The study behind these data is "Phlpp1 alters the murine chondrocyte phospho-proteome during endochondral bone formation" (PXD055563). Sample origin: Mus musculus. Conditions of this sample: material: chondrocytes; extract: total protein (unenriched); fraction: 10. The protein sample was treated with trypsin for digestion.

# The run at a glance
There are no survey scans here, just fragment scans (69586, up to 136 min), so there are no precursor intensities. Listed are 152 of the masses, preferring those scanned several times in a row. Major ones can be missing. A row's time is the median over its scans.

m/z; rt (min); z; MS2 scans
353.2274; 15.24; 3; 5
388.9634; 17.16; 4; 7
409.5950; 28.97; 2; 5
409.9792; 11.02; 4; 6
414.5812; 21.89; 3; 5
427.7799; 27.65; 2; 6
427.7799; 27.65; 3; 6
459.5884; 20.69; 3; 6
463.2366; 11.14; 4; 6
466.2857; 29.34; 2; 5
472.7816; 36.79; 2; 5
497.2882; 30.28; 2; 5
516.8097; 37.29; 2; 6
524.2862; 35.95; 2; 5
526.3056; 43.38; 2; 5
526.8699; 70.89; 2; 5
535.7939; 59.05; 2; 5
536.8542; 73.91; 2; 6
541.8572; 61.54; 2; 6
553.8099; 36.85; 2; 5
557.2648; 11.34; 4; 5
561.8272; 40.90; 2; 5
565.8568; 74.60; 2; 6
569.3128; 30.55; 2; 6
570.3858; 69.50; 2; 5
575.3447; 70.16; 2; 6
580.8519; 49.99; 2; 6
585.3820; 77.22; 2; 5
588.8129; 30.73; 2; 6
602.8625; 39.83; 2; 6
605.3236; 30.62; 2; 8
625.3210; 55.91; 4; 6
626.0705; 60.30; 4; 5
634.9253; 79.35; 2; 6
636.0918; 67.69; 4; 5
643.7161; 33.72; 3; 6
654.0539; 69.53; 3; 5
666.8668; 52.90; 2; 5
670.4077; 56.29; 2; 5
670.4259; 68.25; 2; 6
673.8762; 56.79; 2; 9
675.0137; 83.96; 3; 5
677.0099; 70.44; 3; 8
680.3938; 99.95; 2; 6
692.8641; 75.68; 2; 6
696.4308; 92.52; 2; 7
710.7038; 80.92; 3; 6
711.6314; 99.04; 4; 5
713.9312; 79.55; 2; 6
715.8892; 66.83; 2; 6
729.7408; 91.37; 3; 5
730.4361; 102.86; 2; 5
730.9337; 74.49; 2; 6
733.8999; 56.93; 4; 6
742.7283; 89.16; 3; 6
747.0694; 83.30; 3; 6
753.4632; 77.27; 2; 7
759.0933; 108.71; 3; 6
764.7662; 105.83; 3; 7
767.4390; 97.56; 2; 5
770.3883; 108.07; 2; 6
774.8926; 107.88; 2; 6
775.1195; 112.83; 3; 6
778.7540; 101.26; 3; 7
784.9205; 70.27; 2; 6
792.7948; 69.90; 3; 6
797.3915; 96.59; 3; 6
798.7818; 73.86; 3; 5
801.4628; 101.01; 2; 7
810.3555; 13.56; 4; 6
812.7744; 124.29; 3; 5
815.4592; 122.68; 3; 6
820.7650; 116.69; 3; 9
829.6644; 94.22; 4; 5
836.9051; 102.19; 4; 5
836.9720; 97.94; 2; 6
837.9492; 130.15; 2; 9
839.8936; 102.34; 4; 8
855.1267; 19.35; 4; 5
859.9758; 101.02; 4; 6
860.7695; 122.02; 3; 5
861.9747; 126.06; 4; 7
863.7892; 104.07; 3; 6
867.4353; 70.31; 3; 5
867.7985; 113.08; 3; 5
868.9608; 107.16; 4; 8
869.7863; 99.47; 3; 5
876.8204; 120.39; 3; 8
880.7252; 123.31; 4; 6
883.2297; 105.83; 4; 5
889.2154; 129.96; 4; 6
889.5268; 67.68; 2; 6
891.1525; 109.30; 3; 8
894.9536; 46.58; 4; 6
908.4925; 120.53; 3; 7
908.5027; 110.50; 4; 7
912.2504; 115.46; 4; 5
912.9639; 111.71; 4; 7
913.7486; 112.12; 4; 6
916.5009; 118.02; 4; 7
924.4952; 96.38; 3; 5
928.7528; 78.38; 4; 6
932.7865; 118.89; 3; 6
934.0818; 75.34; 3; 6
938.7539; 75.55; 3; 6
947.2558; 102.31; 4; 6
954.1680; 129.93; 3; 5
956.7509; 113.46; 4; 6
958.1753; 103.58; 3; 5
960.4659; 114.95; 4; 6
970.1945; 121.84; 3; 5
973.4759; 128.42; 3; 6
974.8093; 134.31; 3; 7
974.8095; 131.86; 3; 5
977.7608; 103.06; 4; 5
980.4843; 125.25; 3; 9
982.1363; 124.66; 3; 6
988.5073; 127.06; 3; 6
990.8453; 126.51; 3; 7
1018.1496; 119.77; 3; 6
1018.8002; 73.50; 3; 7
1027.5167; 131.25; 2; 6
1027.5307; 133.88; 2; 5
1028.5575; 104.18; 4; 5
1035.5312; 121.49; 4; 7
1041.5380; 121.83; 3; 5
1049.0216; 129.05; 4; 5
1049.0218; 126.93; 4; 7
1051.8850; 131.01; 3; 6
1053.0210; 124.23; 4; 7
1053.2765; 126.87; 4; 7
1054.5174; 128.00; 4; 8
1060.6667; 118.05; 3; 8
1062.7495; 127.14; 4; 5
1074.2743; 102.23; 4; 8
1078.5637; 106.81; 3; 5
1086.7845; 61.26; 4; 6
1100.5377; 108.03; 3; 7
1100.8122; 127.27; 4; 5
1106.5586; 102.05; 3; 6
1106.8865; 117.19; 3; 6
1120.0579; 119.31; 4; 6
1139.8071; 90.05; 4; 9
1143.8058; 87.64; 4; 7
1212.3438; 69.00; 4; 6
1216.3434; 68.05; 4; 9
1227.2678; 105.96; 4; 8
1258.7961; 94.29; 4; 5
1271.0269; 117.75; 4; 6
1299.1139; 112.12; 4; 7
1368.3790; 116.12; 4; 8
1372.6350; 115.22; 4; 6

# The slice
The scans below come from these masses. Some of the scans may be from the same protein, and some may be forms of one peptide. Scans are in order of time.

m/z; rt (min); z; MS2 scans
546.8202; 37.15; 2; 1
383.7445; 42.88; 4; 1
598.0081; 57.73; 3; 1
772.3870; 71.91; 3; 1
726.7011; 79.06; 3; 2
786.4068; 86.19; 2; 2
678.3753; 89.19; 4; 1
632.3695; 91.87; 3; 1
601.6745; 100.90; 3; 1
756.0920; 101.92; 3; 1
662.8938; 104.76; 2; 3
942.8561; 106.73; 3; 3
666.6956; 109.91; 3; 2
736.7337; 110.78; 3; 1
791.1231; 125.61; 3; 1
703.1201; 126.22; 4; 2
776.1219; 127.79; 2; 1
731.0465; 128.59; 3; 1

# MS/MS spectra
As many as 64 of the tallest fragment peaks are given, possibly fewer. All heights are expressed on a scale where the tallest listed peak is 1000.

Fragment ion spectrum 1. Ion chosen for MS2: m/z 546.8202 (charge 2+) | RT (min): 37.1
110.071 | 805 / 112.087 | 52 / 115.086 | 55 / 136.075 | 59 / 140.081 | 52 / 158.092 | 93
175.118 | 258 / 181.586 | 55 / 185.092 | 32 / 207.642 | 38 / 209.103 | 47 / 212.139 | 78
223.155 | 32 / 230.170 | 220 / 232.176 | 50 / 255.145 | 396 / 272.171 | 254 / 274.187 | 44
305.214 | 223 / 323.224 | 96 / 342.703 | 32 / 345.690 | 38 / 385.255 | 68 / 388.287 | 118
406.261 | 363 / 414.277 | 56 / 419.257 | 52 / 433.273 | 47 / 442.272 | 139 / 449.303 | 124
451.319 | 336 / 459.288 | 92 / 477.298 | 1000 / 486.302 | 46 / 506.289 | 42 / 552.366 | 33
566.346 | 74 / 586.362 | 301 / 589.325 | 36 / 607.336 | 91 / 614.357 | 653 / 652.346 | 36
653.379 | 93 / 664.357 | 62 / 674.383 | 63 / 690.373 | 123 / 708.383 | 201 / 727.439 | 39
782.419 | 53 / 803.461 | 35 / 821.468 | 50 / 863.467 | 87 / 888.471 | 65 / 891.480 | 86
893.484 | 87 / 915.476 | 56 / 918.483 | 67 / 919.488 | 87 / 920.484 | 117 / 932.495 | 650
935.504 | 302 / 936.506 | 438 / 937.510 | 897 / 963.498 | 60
Putative peptide: (tmtpro)-NSTTLPR (near certain, 99%)
Peak labels: 112.09 R-NH3 immonium; 158.09 y1-NH3; 175.12 y1; 255.15 y2-NH3; 272.17 y2; 305.21 cleaved tag; 385.26 y3; 419.26 b1; 486.30 y4; 506.29 b2; 589.33 b3-H2O; 607.34 b3; 674.38 y6; 690.37 b4-H2O; 708.38 b4; 803.46 b5-H2O; 821.47 b5

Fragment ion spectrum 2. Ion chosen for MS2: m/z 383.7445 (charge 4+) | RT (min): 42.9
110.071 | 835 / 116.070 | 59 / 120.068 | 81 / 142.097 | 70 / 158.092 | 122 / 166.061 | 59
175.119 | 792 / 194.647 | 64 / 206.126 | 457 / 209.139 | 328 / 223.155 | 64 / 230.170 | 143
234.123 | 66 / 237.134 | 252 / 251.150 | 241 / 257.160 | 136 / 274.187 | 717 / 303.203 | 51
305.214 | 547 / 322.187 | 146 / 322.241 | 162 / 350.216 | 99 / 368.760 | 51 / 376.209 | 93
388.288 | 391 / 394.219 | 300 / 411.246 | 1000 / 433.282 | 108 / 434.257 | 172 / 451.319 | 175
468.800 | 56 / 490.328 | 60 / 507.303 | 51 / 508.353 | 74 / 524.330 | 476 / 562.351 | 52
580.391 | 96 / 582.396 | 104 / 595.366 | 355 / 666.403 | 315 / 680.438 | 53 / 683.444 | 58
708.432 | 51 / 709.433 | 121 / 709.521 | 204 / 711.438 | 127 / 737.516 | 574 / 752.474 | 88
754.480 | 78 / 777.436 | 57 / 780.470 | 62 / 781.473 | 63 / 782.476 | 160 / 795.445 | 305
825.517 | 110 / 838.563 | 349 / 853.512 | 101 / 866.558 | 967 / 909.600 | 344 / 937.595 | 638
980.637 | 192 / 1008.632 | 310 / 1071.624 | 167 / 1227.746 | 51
Putative peptide: (tmtpro)-K(tmtpro)EAALHVR (near certain, 99%)
Peak labels: 110.07 H immonium; 158.09 y1-NH3; 175.12 y1; 206.13 y3²⁺; 209.14 int(HV-CO); 223.16 int(LH-CO); 237.13 int(HV); 251.15 int(LH); 257.16 y2-NH3; 274.19 y2; 305.21 cleaved tag; 322.19 int(ALH); 350.22 int(LHV); 394.22 y3-NH3; 411.25 y3; 507.30 y4-NH3; 524.33 y4; 595.37 y5; 666.40 y6; 709.52 a1; 737.52 b1; 777.44 y7-H2O; 795.45 y7; 838.56 a2; 866.56 b2; 909.60 a3; 937.60 b3; 980.64 a4; 1008.63 b4

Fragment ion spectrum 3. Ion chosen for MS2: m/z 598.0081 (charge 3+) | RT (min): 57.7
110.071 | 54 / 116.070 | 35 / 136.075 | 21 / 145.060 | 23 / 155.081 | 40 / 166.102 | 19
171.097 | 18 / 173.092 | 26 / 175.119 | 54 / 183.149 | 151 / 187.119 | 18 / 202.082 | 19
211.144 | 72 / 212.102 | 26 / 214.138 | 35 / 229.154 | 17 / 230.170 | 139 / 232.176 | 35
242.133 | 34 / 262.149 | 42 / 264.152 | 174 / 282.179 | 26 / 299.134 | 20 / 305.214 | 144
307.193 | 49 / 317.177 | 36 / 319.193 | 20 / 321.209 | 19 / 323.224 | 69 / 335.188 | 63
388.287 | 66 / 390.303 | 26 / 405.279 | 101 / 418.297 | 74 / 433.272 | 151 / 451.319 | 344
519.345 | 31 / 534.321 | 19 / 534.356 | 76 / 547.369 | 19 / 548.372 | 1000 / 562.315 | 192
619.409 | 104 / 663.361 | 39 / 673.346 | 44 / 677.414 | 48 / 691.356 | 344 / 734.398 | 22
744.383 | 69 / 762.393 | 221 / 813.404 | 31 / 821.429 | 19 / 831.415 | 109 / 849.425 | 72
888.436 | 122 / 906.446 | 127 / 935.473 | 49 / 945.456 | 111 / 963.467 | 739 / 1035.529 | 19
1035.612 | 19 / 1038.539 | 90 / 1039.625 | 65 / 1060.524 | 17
Putative peptide: (tmtpro)-QEEASGGPLAPK(tmtpro) (near certain, 99%)
Peak labels: 145.06 int(SG); 155.08 int(GP); 183.15 int(PL-CO); 202.08 int(SGG); 211.14 int(PL); 212.10 int(GGP); 282.18 int(PLA); 299.13 int(SGGP); 305.21 cleaved tag; 405.28 a1; 433.27 b1; 451.32 y1; 534.32 a2; 548.37 y2; 562.32 b2; 619.41 y3; 663.36 a3; 673.35 b3-H2O; 691.36 b3; 734.40 a4; 744.38 b4-H2O; 762.39 b4; 821.43 a5; 831.42 b5-H2O; 849.43 b5; 888.44 b6-H2O; 906.45 b6; 935.47 a7; 945.46 b7-H2O; 963.47 b7; 1060.52 b8

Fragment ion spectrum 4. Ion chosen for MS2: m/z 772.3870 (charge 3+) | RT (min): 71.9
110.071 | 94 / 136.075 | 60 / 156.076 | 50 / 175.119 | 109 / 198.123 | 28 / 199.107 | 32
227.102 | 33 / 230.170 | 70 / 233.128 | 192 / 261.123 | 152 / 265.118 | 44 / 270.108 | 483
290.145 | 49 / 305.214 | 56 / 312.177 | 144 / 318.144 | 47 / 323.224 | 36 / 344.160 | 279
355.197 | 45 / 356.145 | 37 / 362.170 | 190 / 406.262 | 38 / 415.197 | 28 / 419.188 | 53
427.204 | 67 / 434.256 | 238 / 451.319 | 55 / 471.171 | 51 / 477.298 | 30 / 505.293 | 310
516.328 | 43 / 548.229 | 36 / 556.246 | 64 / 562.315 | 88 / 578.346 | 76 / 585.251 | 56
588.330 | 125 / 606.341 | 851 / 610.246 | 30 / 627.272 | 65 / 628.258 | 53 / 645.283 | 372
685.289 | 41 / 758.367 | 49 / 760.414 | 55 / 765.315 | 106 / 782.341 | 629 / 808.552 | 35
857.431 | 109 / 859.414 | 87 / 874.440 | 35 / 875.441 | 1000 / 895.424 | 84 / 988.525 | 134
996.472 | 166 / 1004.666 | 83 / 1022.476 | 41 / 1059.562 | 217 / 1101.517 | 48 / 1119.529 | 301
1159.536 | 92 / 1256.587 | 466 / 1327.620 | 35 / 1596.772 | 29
Putative peptide: (tmtpro)-EATPGDIAPYTIPEEDRH (near certain, 99%)
Peak labels: 110.07 H immonium; 136.08 Y immonium; 156.08 y1; 199.11 int(TP); 227.10 int(PE); 233.13 int(PY-CO); 261.12 int(PY); 265.12 int(YT); 270.11 int(PGD); 305.21 cleaved tag; 312.18 y2; 344.16 int(PYT-H2O); 356.15 int(PEE); 362.17 int(PYT); 406.26 a1; 427.20 y3; 434.26 b1; 471.17 int(PEED); 477.30 a2; 505.29 b2; 556.25 y4; 578.35 a3; 588.33 b3-H2O; 606.34 b3; 627.27 int(PEEDR); 685.29 y5; 760.41 b5; 765.32 y6-NH3; 782.34 y6; 857.43 b6-H2O; 875.44 b6; 895.42 y7; 988.53 b7; 996.47 y8; 1059.56 b8; 1159.54 y9; 1256.59 y10; 1327.62 y11

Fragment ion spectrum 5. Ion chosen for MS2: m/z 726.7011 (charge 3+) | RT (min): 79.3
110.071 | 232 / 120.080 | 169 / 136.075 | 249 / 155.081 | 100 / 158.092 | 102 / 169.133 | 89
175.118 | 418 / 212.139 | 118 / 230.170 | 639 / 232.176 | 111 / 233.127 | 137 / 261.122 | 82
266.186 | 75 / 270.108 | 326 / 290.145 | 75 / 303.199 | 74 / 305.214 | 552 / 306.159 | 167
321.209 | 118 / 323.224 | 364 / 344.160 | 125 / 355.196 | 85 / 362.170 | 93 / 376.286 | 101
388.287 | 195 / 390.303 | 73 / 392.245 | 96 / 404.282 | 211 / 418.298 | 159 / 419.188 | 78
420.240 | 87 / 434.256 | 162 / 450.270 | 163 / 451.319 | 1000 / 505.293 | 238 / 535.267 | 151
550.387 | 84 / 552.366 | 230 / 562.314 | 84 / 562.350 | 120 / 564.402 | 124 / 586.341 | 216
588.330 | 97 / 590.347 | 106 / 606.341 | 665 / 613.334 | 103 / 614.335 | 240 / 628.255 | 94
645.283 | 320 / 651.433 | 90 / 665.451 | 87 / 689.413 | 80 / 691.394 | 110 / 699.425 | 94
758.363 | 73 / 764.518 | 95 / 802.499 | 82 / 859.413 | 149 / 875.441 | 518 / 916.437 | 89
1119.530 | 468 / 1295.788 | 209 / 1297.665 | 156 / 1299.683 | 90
Relative to scan 4, this peptide measures about 137.06 Da lighter. Recurring here: scan 4's b1, b2, b3 and b6. Moved by the same mass: that scan's y2 to 175.12 (y1 here), y3 to 290.15 (y2 here), y4 to 419.19 (y3 here), y6 to 645.28 (y5 here), y7 to 758.36 (y6 here).
Putative peptide: (tmtpro)-EATPGDIAPYTIPEEDR (near certain, 99%)
Peak labels: 136.08 Y immonium; 158.09 y1-NH3; 175.12 y1; 270.11 int(PGD); 290.15 y2; 305.21 cleaved tag; 344.16 int(PYT-H2O); 362.17 int(PYT); 419.19 y3; 434.26 b1; 505.29 b2; 588.33 b3-H2O; 606.34 b3; 628.26 y5-NH3; 645.28 y5; 758.36 y6; 859.41 y7; 875.44 b6; 1119.53 y9

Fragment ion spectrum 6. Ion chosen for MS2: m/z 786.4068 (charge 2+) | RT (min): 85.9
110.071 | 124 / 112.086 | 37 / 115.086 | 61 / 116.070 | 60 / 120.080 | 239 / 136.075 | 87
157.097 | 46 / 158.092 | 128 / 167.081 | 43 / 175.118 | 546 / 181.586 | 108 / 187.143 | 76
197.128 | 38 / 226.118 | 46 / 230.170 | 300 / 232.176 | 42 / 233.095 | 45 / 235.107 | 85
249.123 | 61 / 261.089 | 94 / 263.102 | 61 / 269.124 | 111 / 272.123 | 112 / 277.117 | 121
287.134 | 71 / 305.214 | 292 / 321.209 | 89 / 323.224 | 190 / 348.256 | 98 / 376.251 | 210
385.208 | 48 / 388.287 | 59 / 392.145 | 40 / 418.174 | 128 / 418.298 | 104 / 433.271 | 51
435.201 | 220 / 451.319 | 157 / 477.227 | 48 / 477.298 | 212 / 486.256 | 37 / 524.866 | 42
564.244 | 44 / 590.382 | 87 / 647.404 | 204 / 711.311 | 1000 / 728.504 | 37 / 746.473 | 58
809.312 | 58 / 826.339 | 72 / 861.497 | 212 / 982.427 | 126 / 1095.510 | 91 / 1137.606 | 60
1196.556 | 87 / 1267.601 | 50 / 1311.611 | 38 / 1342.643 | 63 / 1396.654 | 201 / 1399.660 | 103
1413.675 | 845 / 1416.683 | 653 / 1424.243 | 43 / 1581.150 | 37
Putative peptide: (tmtpro)-ATIGVDFEMER (near certain, 99%)
Peak labels: 112.09 R-NH3 immonium; 120.08 F immonium; 157.10 int(GV); 158.09 y1-NH3; 175.12 y1; 233.10 int(EM-CO); 235.11 int(DF-CO); 249.12 int(FE-CO); 261.09 int(EM); 263.10 int(DF); 272.12 int(GVD); 277.12 int(FE); 287.13 y2-NH3; 305.21 cleaved tag; 348.26 a1; 376.25 b1; 385.21 int(IGVD); 392.15 int(DFE); 418.17 y3-NH3; 435.20 y3; 477.30 b2; 564.24 y4; 590.38 b3; 647.40 b4; 711.31 y5; 746.47 b5; 809.31 y6-NH3; 826.34 y6; 861.50 b6; 982.43 y8; 1095.51 y9; 1137.61 b8; 1196.56 y10

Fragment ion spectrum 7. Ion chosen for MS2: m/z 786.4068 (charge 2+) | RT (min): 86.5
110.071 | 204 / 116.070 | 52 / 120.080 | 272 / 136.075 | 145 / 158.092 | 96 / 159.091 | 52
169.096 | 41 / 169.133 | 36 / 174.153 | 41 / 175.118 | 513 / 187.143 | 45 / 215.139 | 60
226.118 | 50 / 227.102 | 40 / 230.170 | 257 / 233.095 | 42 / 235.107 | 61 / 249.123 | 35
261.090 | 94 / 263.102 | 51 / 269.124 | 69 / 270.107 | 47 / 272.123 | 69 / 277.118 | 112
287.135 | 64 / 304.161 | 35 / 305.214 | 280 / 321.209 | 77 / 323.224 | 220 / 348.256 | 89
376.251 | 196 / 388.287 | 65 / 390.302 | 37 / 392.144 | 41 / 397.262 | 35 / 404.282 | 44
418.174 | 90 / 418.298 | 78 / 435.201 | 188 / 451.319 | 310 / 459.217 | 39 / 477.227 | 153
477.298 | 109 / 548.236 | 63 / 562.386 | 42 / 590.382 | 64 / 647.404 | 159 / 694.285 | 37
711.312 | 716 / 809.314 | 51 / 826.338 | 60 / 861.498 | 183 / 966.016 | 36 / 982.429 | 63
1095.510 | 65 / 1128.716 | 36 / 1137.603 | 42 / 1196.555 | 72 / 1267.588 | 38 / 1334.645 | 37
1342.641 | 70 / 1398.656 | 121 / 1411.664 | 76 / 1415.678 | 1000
The same precursor as scan 6. Shared peaks include that scan's b8, y1, y3, y5, y6, y8, y9 and y10.
Putative peptide: (tmtpro)-ATIGVDFEMER (near certain, 99%)
Peak labels: 120.08 F immonium; 158.09 y1-NH3; 175.12 y1; 187.14 int(TI-CO); 215.14 int(TI); 233.10 int(EM-CO); 235.11 int(DF-CO); 249.12 int(FE-CO); 261.09 int(EM); 263.10 int(DF); 272.12 int(GVD); 277.12 int(FE); 287.14 y2-NH3; 304.16 y2; 305.21 cleaved tag; 348.26 a1; 376.25 b1; 392.14 int(DFE); 418.17 y3-NH3; 435.20 y3; 477.30 b2; 562.39 a3; 590.38 b3; 647.40 b4; 694.29 y5-NH3; 711.31 y5; 809.31 y6-NH3; 826.34 y6; 861.50 b6; 982.43 y8; 1095.51 y9; 1137.60 b8; 1196.56 y10

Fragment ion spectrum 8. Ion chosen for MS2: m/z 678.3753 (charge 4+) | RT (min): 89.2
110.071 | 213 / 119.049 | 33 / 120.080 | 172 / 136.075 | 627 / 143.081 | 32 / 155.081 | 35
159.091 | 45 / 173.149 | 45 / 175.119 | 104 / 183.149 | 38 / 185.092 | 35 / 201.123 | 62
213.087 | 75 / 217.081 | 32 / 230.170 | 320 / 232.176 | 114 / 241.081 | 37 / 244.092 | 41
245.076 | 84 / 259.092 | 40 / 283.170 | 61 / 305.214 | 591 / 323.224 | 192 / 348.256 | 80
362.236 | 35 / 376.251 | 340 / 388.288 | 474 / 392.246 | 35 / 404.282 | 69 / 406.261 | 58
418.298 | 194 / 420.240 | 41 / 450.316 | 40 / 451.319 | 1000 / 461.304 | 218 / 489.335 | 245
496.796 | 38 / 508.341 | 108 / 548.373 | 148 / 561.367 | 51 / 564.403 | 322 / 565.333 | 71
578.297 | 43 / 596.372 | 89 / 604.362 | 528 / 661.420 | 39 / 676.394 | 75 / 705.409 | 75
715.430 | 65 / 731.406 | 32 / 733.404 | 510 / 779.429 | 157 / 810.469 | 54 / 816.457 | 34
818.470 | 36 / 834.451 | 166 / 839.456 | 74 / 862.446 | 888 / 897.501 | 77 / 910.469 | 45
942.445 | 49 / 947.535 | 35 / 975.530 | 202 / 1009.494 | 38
Putative peptide: (tmtpro)-ALDEELYK(tmtpro)QDSMDLK(tmtpro) (near certain, 99%)
Peak labels: 136.08 Y immonium; 217.08 int(DE-CO); 241.08 int(EE-H2O); 244.09 int(QD); 245.08 int(DE); 259.09 int(EE); 305.21 cleaved tag; 348.26 a1; 376.25 b1; 451.32 y1; 489.34 b2; 561.37 int(K(tmtpro)Q); 564.40 y2; 596.37 int(YK(tmtpro)); 604.36 b3; 661.42 y3-H2O; 676.39 int(K(tmtpro)QD); 705.41 a4; 733.40 b4; 810.47 y4; 834.45 a5; 839.46 int(YK(tmtpro)QD); 862.45 b5; 897.50 y5; 947.54 a6; 975.53 b6

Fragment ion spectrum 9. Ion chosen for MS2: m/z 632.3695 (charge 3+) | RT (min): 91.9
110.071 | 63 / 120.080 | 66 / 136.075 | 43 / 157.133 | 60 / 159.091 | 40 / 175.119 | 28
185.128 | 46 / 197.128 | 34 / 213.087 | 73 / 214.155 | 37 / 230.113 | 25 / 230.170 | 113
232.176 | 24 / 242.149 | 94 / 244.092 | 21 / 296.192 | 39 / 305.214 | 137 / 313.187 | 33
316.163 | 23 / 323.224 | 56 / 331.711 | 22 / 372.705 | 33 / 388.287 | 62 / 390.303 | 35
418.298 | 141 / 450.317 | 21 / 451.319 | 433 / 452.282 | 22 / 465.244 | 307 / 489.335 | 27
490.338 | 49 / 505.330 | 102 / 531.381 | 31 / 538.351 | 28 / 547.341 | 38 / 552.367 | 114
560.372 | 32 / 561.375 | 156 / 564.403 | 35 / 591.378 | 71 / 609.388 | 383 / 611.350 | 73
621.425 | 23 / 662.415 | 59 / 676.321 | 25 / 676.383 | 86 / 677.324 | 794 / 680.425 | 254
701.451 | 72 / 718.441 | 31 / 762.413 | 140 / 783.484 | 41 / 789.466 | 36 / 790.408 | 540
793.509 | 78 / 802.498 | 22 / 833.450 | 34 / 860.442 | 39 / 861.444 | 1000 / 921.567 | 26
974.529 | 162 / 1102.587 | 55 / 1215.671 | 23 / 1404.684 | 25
Putative peptide: (tmtpro)-C(cam)PDIAIQLAGTK(tmtpro) (near certain, 99%)
Peak labels: 157.13 int(IA-CO); 185.13 int(IA); 213.09 int(PD); 214.16 int(IQ-CO); 230.11 int(AGT); 242.15 int(IQ); 296.19 y3-H2O²⁺; 305.21 cleaved tag; 313.19 int(AIQ); 331.71 y4-H2O²⁺; 451.32 y1; 452.28 y6-H2O²⁺; 465.24 b1; 552.37 y2; 591.38 y3-H2O; 609.39 y3; 662.42 y4-H2O; 677.32 b3; 680.43 y4; 762.41 a4; 790.41 b4; 793.51 y5; 833.45 a5; 861.44 b5; 921.57 y6; 974.53 b6; 1102.59 b7; 1215.67 b8

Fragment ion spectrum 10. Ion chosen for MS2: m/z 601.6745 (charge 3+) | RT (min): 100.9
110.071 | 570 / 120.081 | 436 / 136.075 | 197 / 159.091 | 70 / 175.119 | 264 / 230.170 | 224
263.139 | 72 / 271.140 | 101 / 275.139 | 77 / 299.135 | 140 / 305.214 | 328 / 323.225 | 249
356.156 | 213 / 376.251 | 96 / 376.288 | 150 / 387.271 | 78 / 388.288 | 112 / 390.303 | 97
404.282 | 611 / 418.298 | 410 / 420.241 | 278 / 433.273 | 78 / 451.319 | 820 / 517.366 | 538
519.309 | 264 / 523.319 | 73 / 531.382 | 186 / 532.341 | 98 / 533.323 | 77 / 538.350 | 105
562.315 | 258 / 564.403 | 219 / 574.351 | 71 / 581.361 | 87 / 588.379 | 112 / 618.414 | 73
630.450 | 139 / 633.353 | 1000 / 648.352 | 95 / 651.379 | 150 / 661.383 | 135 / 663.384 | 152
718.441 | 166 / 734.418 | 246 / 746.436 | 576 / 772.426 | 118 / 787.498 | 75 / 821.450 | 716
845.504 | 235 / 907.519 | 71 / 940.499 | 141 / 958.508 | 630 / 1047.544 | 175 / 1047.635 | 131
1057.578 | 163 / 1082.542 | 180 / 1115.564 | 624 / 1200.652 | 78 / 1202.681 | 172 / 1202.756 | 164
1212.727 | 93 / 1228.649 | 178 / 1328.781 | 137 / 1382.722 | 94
Putative peptide: (tmtpro)-DVNLVHSAFEVLR (near certain, 99%)
Peak labels: 110.07 H immonium; 120.08 F immonium; 175.12 y1; 305.21 cleaved tag; 387.27 y3; 420.24 b1; 519.31 b2; 633.35 b3; 663.38 y5; 718.44 a4; 734.42 y6; 746.44 b4; 821.45 y7; 845.50 b5; 940.50 y8-H2O; 958.51 y8; 1057.58 y9

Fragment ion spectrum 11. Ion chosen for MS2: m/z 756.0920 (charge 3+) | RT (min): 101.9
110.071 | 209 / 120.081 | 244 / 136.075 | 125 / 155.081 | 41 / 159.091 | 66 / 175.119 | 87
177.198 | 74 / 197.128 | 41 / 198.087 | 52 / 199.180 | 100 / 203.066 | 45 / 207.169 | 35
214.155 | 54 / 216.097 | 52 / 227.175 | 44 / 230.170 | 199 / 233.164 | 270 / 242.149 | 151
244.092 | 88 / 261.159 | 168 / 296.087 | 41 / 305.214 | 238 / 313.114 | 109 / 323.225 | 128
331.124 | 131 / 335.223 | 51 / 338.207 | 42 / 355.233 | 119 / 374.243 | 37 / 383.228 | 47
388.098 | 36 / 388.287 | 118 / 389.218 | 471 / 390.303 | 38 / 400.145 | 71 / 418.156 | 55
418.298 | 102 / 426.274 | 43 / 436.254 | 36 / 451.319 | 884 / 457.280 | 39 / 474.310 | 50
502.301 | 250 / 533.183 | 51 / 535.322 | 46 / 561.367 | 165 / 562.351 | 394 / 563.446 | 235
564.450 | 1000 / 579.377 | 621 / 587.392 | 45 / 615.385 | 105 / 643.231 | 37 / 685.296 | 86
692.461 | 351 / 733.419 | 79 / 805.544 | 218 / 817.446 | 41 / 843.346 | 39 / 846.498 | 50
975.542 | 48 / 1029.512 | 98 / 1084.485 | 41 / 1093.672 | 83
Putative peptide: FIQLLSDQSDQSVLIQK(tmtpro) (near certain, 99%)
Peak labels: 120.08 F immonium; 198.09 int(QS-H2O); 199.18 int(LL-CO); 203.07 int(SD); 214.16 int(IQ-CO); 216.10 int(QS); 227.18 int(LL); 233.16 a2; 242.15 int(IQ); 244.09 int(DQ); 261.16 b2; 305.21 cleaved tag; 313.11 int(SDQ-H2O); 331.12 int(SDQ); 355.23 int(IQL); 389.22 b3; 418.16 int(SDQS); 451.32 y1; 474.31 a4; 502.30 b4; 561.37 y2-H2O; 562.35 y2-NH3; 579.38 y2; 587.39 a5; 615.39 b5; 692.46 y3; 805.54 y4; 817.45 b7

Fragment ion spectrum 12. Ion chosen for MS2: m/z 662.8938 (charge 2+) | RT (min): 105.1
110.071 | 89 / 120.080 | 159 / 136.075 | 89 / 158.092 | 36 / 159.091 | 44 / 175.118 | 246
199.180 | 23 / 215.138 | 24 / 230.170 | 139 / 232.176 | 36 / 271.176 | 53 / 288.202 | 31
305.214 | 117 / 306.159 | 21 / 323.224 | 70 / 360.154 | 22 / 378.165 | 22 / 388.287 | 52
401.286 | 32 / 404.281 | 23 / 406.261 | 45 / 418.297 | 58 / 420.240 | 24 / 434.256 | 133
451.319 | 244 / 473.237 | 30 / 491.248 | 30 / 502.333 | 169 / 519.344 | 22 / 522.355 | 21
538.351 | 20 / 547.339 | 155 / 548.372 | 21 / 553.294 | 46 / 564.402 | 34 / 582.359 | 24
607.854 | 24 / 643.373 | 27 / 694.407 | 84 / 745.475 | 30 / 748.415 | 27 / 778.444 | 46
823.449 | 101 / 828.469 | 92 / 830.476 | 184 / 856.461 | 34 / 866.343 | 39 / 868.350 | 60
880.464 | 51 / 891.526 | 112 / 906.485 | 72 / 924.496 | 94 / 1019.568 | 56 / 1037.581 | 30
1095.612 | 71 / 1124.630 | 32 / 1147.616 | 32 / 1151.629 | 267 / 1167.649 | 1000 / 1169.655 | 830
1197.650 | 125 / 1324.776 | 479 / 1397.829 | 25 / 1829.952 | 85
Putative peptide: (tmtpro)-EIFETLIR (near certain, 99%)
Peak labels: 120.08 F immonium; 158.09 y1-NH3; 175.12 y1; 271.18 y2-NH3; 288.20 y2; 305.21 cleaved tag; 360.15 int(FET-H2O); 378.17 int(FET); 401.29 y3; 406.26 a1; 434.26 b1; 491.25 int(IFET); 502.33 y4; 519.34 a2; 547.34 b2; 694.41 b3; 778.44 y6; 823.45 b4; 891.53 y7; 906.49 b5-H2O; 924.50 b5; 1019.57 b6-H2O; 1037.58 b6; 1324.78 precursor

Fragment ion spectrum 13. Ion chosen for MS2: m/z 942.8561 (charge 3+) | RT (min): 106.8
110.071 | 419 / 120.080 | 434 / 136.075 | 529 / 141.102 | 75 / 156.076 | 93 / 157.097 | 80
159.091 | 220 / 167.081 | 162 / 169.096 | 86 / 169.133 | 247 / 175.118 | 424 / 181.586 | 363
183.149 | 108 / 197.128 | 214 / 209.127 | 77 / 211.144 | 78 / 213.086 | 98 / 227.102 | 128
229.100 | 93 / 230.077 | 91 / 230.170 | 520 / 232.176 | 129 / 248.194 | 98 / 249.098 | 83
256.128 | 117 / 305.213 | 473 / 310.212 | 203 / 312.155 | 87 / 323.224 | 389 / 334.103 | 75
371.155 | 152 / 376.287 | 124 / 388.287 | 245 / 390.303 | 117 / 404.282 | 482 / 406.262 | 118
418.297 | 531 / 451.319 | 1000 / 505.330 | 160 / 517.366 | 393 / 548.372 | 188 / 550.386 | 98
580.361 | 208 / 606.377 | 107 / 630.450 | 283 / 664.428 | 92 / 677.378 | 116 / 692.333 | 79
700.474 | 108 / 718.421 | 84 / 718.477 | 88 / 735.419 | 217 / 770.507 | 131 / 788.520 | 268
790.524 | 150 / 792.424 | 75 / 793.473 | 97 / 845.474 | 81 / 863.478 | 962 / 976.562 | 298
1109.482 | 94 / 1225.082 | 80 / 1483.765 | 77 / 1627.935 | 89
Putative peptide: (tmtpro)-LSTEQIPVLYPTC(cam)NIENVK(tmtpro) (near certain, 99%)
Peak labels: 136.08 Y immonium; 305.21 cleaved tag; 310.21 int(IPV); 390.30 a1; 418.30 b1; 451.32 y1; 505.33 b2; 550.39 y2; 606.38 b3; 664.43 y3; 735.42 b4; 793.47 y4; 845.47 b5-H2O; 863.48 b5; 976.56 b6

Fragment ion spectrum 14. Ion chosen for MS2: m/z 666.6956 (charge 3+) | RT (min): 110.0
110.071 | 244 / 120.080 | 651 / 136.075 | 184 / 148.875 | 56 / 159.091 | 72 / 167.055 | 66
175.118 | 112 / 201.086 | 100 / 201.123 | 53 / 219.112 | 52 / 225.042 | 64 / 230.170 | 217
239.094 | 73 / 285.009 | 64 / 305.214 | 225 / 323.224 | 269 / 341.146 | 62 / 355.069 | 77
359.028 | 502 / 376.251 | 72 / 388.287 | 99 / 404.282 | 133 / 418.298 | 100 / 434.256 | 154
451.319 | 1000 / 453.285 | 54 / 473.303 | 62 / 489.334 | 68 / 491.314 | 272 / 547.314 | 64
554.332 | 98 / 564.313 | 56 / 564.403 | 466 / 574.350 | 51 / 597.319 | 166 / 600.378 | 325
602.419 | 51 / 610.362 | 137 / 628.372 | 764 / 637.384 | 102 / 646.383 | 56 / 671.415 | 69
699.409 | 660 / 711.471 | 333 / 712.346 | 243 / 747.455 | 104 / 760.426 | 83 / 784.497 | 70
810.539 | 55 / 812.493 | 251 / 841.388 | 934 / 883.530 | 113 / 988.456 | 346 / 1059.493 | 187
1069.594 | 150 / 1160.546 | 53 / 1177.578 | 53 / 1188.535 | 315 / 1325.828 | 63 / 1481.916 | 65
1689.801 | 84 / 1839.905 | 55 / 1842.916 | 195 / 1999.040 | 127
Putative peptide: (tmtpro)-EYN(deam)EFAEVFLK(tmtpro) (near certain, 99%)
Peak labels: 120.08 F immonium; 136.08 Y immonium; 201.09 int(AE); 219.11 int(FA); 305.21 cleaved tag; 434.26 b1; 451.32 y1; 564.40 y2; 597.32 b2; 711.47 y3; 712.35 b3; 810.54 y4; 841.39 b4; 988.46 b5; 1059.49 b6; 1160.55 a7; 1188.54 b7

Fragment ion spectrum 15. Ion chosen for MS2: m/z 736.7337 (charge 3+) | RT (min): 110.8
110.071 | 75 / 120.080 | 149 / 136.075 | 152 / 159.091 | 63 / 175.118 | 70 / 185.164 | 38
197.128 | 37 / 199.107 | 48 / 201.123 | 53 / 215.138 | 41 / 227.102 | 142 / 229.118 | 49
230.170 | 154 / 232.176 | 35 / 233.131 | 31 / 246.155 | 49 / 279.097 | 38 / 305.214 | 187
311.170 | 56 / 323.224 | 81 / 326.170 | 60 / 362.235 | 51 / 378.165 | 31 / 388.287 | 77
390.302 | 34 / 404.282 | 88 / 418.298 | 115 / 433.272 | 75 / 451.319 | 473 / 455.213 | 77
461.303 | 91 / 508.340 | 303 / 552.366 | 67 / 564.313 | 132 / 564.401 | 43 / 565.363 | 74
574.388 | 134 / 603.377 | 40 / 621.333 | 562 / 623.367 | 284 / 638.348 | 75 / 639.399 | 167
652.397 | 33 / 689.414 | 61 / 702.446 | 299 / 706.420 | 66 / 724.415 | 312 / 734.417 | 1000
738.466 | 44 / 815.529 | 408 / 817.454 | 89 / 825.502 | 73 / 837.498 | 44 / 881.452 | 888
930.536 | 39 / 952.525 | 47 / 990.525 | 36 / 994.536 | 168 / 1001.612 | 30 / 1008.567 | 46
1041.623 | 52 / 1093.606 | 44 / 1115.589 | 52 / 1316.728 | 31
Putative peptide: (tmtpro)-GAMGIM(ox)LVYDITN(deam)GK(tmtpro) (near certain, 99%)
Peak labels: 136.08 Y immonium; 197.13 int(IT-H2O); 201.12 int(DI-CO); 215.14 int(IT); 229.12 int(DI); 279.10 int(YD); 305.21 cleaved tag; 362.24 b1; 378.17 int(VYD); 433.27 b2; 451.32 y1; 508.34 y2; 564.31 b3; 621.33 b4; 623.37 y3; 706.42 a5; 724.42 y4; 734.42 b5; 817.45 b6-CH4SO; 837.50 y5; 881.45 b6; 930.54 b7-CH4SO; 952.53 y6; 994.54 b7; 1093.61 b8; 1115.59 y7

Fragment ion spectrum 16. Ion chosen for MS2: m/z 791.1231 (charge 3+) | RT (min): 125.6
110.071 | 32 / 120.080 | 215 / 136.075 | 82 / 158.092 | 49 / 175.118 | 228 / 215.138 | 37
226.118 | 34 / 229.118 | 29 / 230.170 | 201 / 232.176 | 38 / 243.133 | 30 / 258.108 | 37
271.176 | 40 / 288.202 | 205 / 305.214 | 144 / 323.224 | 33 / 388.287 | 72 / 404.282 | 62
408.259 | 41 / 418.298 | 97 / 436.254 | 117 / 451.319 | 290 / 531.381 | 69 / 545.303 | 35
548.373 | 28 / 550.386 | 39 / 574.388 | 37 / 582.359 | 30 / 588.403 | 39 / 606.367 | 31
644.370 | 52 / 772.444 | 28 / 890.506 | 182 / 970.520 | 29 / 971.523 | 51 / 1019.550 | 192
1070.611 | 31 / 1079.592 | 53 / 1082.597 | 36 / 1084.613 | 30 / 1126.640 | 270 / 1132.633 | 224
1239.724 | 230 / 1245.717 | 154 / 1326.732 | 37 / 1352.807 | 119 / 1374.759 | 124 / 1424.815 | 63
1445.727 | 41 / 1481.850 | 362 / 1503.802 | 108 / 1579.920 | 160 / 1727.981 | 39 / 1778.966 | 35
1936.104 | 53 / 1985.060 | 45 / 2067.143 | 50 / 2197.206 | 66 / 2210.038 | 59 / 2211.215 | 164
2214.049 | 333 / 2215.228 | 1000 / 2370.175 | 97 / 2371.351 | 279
Putative peptide: (tmtpro)-MK(tmtpro)EEIIEVFVQELR (near certain, 99%)
Peak labels: 120.08 F immonium; 158.09 y1-NH3; 175.12 y1; 215.14 int(EI-CO); 229.12 int(EV); 243.13 int(EI); 258.11 int(QE); 271.18 y2-NH3; 288.20 y2; 305.21 cleaved tag; 408.26 a1; 436.25 b1; 545.30 y4; 644.37 y5; 890.51 y7; 1019.55 y8; 1126.64 b4; 1132.63 y9; 1239.72 b5; 1245.72 y10; 1352.81 b6; 1374.76 y11; 1481.85 b7; 1503.80 y12; 1727.98 b9; 1936.10 y13; 2067.14 b12-NH3; 2371.35 precursor

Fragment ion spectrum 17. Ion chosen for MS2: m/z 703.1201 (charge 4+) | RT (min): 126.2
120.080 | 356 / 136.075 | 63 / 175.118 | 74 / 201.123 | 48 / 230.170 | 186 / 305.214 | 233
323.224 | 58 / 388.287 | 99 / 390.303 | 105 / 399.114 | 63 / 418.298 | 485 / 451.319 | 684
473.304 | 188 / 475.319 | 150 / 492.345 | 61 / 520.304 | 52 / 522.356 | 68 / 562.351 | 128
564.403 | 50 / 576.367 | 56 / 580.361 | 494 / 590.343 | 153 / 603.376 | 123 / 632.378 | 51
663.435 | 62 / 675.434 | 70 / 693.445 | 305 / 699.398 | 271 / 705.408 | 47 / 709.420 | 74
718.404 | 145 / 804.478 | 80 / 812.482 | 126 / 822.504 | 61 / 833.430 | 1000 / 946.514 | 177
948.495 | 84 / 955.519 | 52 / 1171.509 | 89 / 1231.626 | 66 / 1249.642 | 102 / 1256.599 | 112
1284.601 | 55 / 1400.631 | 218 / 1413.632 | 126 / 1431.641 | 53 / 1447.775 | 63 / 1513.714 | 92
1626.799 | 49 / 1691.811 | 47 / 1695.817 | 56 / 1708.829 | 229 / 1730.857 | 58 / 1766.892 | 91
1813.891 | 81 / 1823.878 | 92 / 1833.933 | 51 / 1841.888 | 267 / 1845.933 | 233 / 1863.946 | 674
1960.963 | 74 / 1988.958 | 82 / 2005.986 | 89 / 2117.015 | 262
Putative peptide: unassigned

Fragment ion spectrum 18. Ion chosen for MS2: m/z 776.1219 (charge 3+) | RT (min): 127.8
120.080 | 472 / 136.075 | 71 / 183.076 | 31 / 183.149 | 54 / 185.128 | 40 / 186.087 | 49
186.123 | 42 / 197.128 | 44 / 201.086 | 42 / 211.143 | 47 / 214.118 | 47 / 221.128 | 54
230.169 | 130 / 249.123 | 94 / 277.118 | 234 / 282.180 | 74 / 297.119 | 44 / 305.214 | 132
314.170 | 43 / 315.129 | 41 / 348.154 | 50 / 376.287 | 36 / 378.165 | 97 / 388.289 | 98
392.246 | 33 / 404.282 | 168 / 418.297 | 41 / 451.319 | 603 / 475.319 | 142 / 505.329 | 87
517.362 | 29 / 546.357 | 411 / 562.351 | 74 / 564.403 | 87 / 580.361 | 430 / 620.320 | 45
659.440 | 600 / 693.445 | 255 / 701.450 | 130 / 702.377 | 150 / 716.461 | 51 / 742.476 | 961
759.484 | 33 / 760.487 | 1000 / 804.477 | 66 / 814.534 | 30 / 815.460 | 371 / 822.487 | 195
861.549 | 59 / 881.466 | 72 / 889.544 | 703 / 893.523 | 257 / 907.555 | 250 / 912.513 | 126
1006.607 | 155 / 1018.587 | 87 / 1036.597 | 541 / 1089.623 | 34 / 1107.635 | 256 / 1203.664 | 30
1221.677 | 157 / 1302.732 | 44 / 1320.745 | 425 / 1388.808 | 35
Putative peptide: (tmtpro)-VAALTFEANVLAELEK(tmtpro) (near certain, 99%)
Peak labels: 120.08 F immonium; 183.08 int(EA-H2O); 185.13 int(AL); 186.09 int(AN); 186.12 int(NV-CO); 201.09 int(EA); 214.12 int(NV); 221.13 int(TF-CO); 249.12 int(TF); 277.12 int(FE); 297.12 int(EAN-H2O); 305.21 cleaved tag; 314.17 int(LAE); 315.13 int(EAN); 348.15 int(FEA); 376.29 a1; 378.17 int(TFE); 404.28 b1; 451.32 y1; 475.32 b2; 546.36 b3; 562.35 y2-H2O; 580.36 y2; 659.44 b4; 693.45 y3; 742.48 b5-H2O; 760.49 b5; 804.48 y4-H2O; 822.49 y4; 889.54 b6-H2O; 893.52 y5; 907.56 b6; 1006.61 y6; 1018.59 b7-H2O; 1036.60 b7; 1089.62 b8-H2O; 1107.64 b8; 1203.66 b9-H2O; 1221.68 b9; 1302.73 b10-H2O; 1320.75 b10

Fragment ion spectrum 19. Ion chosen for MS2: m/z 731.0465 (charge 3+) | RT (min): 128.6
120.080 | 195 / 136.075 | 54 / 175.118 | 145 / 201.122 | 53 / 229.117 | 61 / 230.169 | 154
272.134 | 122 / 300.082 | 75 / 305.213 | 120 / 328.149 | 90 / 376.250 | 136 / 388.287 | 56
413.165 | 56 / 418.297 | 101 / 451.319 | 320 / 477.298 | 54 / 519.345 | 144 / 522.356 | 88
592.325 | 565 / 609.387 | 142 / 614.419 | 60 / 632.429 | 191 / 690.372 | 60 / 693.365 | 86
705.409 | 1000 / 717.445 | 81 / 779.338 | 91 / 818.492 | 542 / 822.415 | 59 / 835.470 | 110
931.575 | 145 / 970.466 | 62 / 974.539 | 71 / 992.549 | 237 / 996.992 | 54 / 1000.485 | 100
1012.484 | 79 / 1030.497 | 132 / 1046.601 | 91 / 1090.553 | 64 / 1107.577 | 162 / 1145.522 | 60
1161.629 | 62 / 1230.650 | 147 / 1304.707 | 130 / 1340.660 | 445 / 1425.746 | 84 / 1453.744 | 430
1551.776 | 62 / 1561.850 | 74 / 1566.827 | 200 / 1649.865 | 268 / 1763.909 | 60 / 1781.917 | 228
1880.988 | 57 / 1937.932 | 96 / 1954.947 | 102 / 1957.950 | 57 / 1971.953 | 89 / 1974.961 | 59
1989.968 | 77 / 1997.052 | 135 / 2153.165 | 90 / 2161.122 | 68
Putative peptide: none found

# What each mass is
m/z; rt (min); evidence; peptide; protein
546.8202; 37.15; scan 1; (tmtpro)-NSTTLPR; Vasp
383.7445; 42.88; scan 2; (tmtpro)-K(tmtpro)EAALHVR; Rab34
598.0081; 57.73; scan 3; (tmtpro)-QEEASGGPLAPK(tmtpro); Vasp
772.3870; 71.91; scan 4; (tmtpro)-EATPGDIAPYTIPEEDRH; Ipo7
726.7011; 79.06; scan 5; (tmtpro)-EATPGDIAPYTIPEEDR; Ipo7
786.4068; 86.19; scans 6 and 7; (tmtpro)-ATIGVDFEMER; Rab34
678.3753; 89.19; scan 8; (tmtpro)-ALDEELYK(tmtpro)QDSMDLK(tmtpro); Gfpt2
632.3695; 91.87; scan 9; (tmtpro)-C(cam)PDIAIQLAGTK(tmtpro); Gss
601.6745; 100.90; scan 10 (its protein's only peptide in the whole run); (tmtpro)-DVNLVHSAFEVLR; Flcn (rests on one peptide)
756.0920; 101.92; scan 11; FIQLLSDQSDQSVLIQK(tmtpro); Ipo7
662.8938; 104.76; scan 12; (tmtpro)-EIFETLIR; Gfpt2
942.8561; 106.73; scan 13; (tmtpro)-LSTEQIPVLYPTC(cam)NIENVK(tmtpro); Gfpt2
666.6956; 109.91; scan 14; (tmtpro)-EYN(deam)EFAEVFLK(tmtpro); Ipo7
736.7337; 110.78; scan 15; (tmtpro)-GAMGIM(ox)LVYDITN(deam)GK(tmtpro); Rab10
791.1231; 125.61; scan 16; (tmtpro)-MK(tmtpro)EEIIEVFVQELR; Vasp
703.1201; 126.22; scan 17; not assigned; -
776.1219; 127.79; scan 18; (tmtpro)-VAALTFEANVLAELEK(tmtpro); a variant or close relative of Rab34
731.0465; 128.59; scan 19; not assigned; -

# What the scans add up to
- Scans 1, 3 and 16: 3 peptides of Vasodilator-stimulated phosphoprotein (Vasp, P70460). These scans cover residues 237-248, 308-314 and 357-370 of its 375 residues.
- Scans 2, 6, 7 and 18: 3 peptides of Ras-related protein Rab-34 (Rab34, Q64008) or of its close relatives.
- Scans 4, 5, 11 and 14: 4 peptides of Importin-7 (Ipo7, Q9EPL8). These scans cover residues 72-89, 185-201 and 284-294 of its 1038 residues.
- Scans 8, 12 and 13: 3 peptides of Glutamine--fructose-6-phosphate aminotransferase [isomerizing] 2 (Gfpt2, Q9Z2Z9). These scans cover residues 18-25, 65-79 and 214-232 of its 682 residues.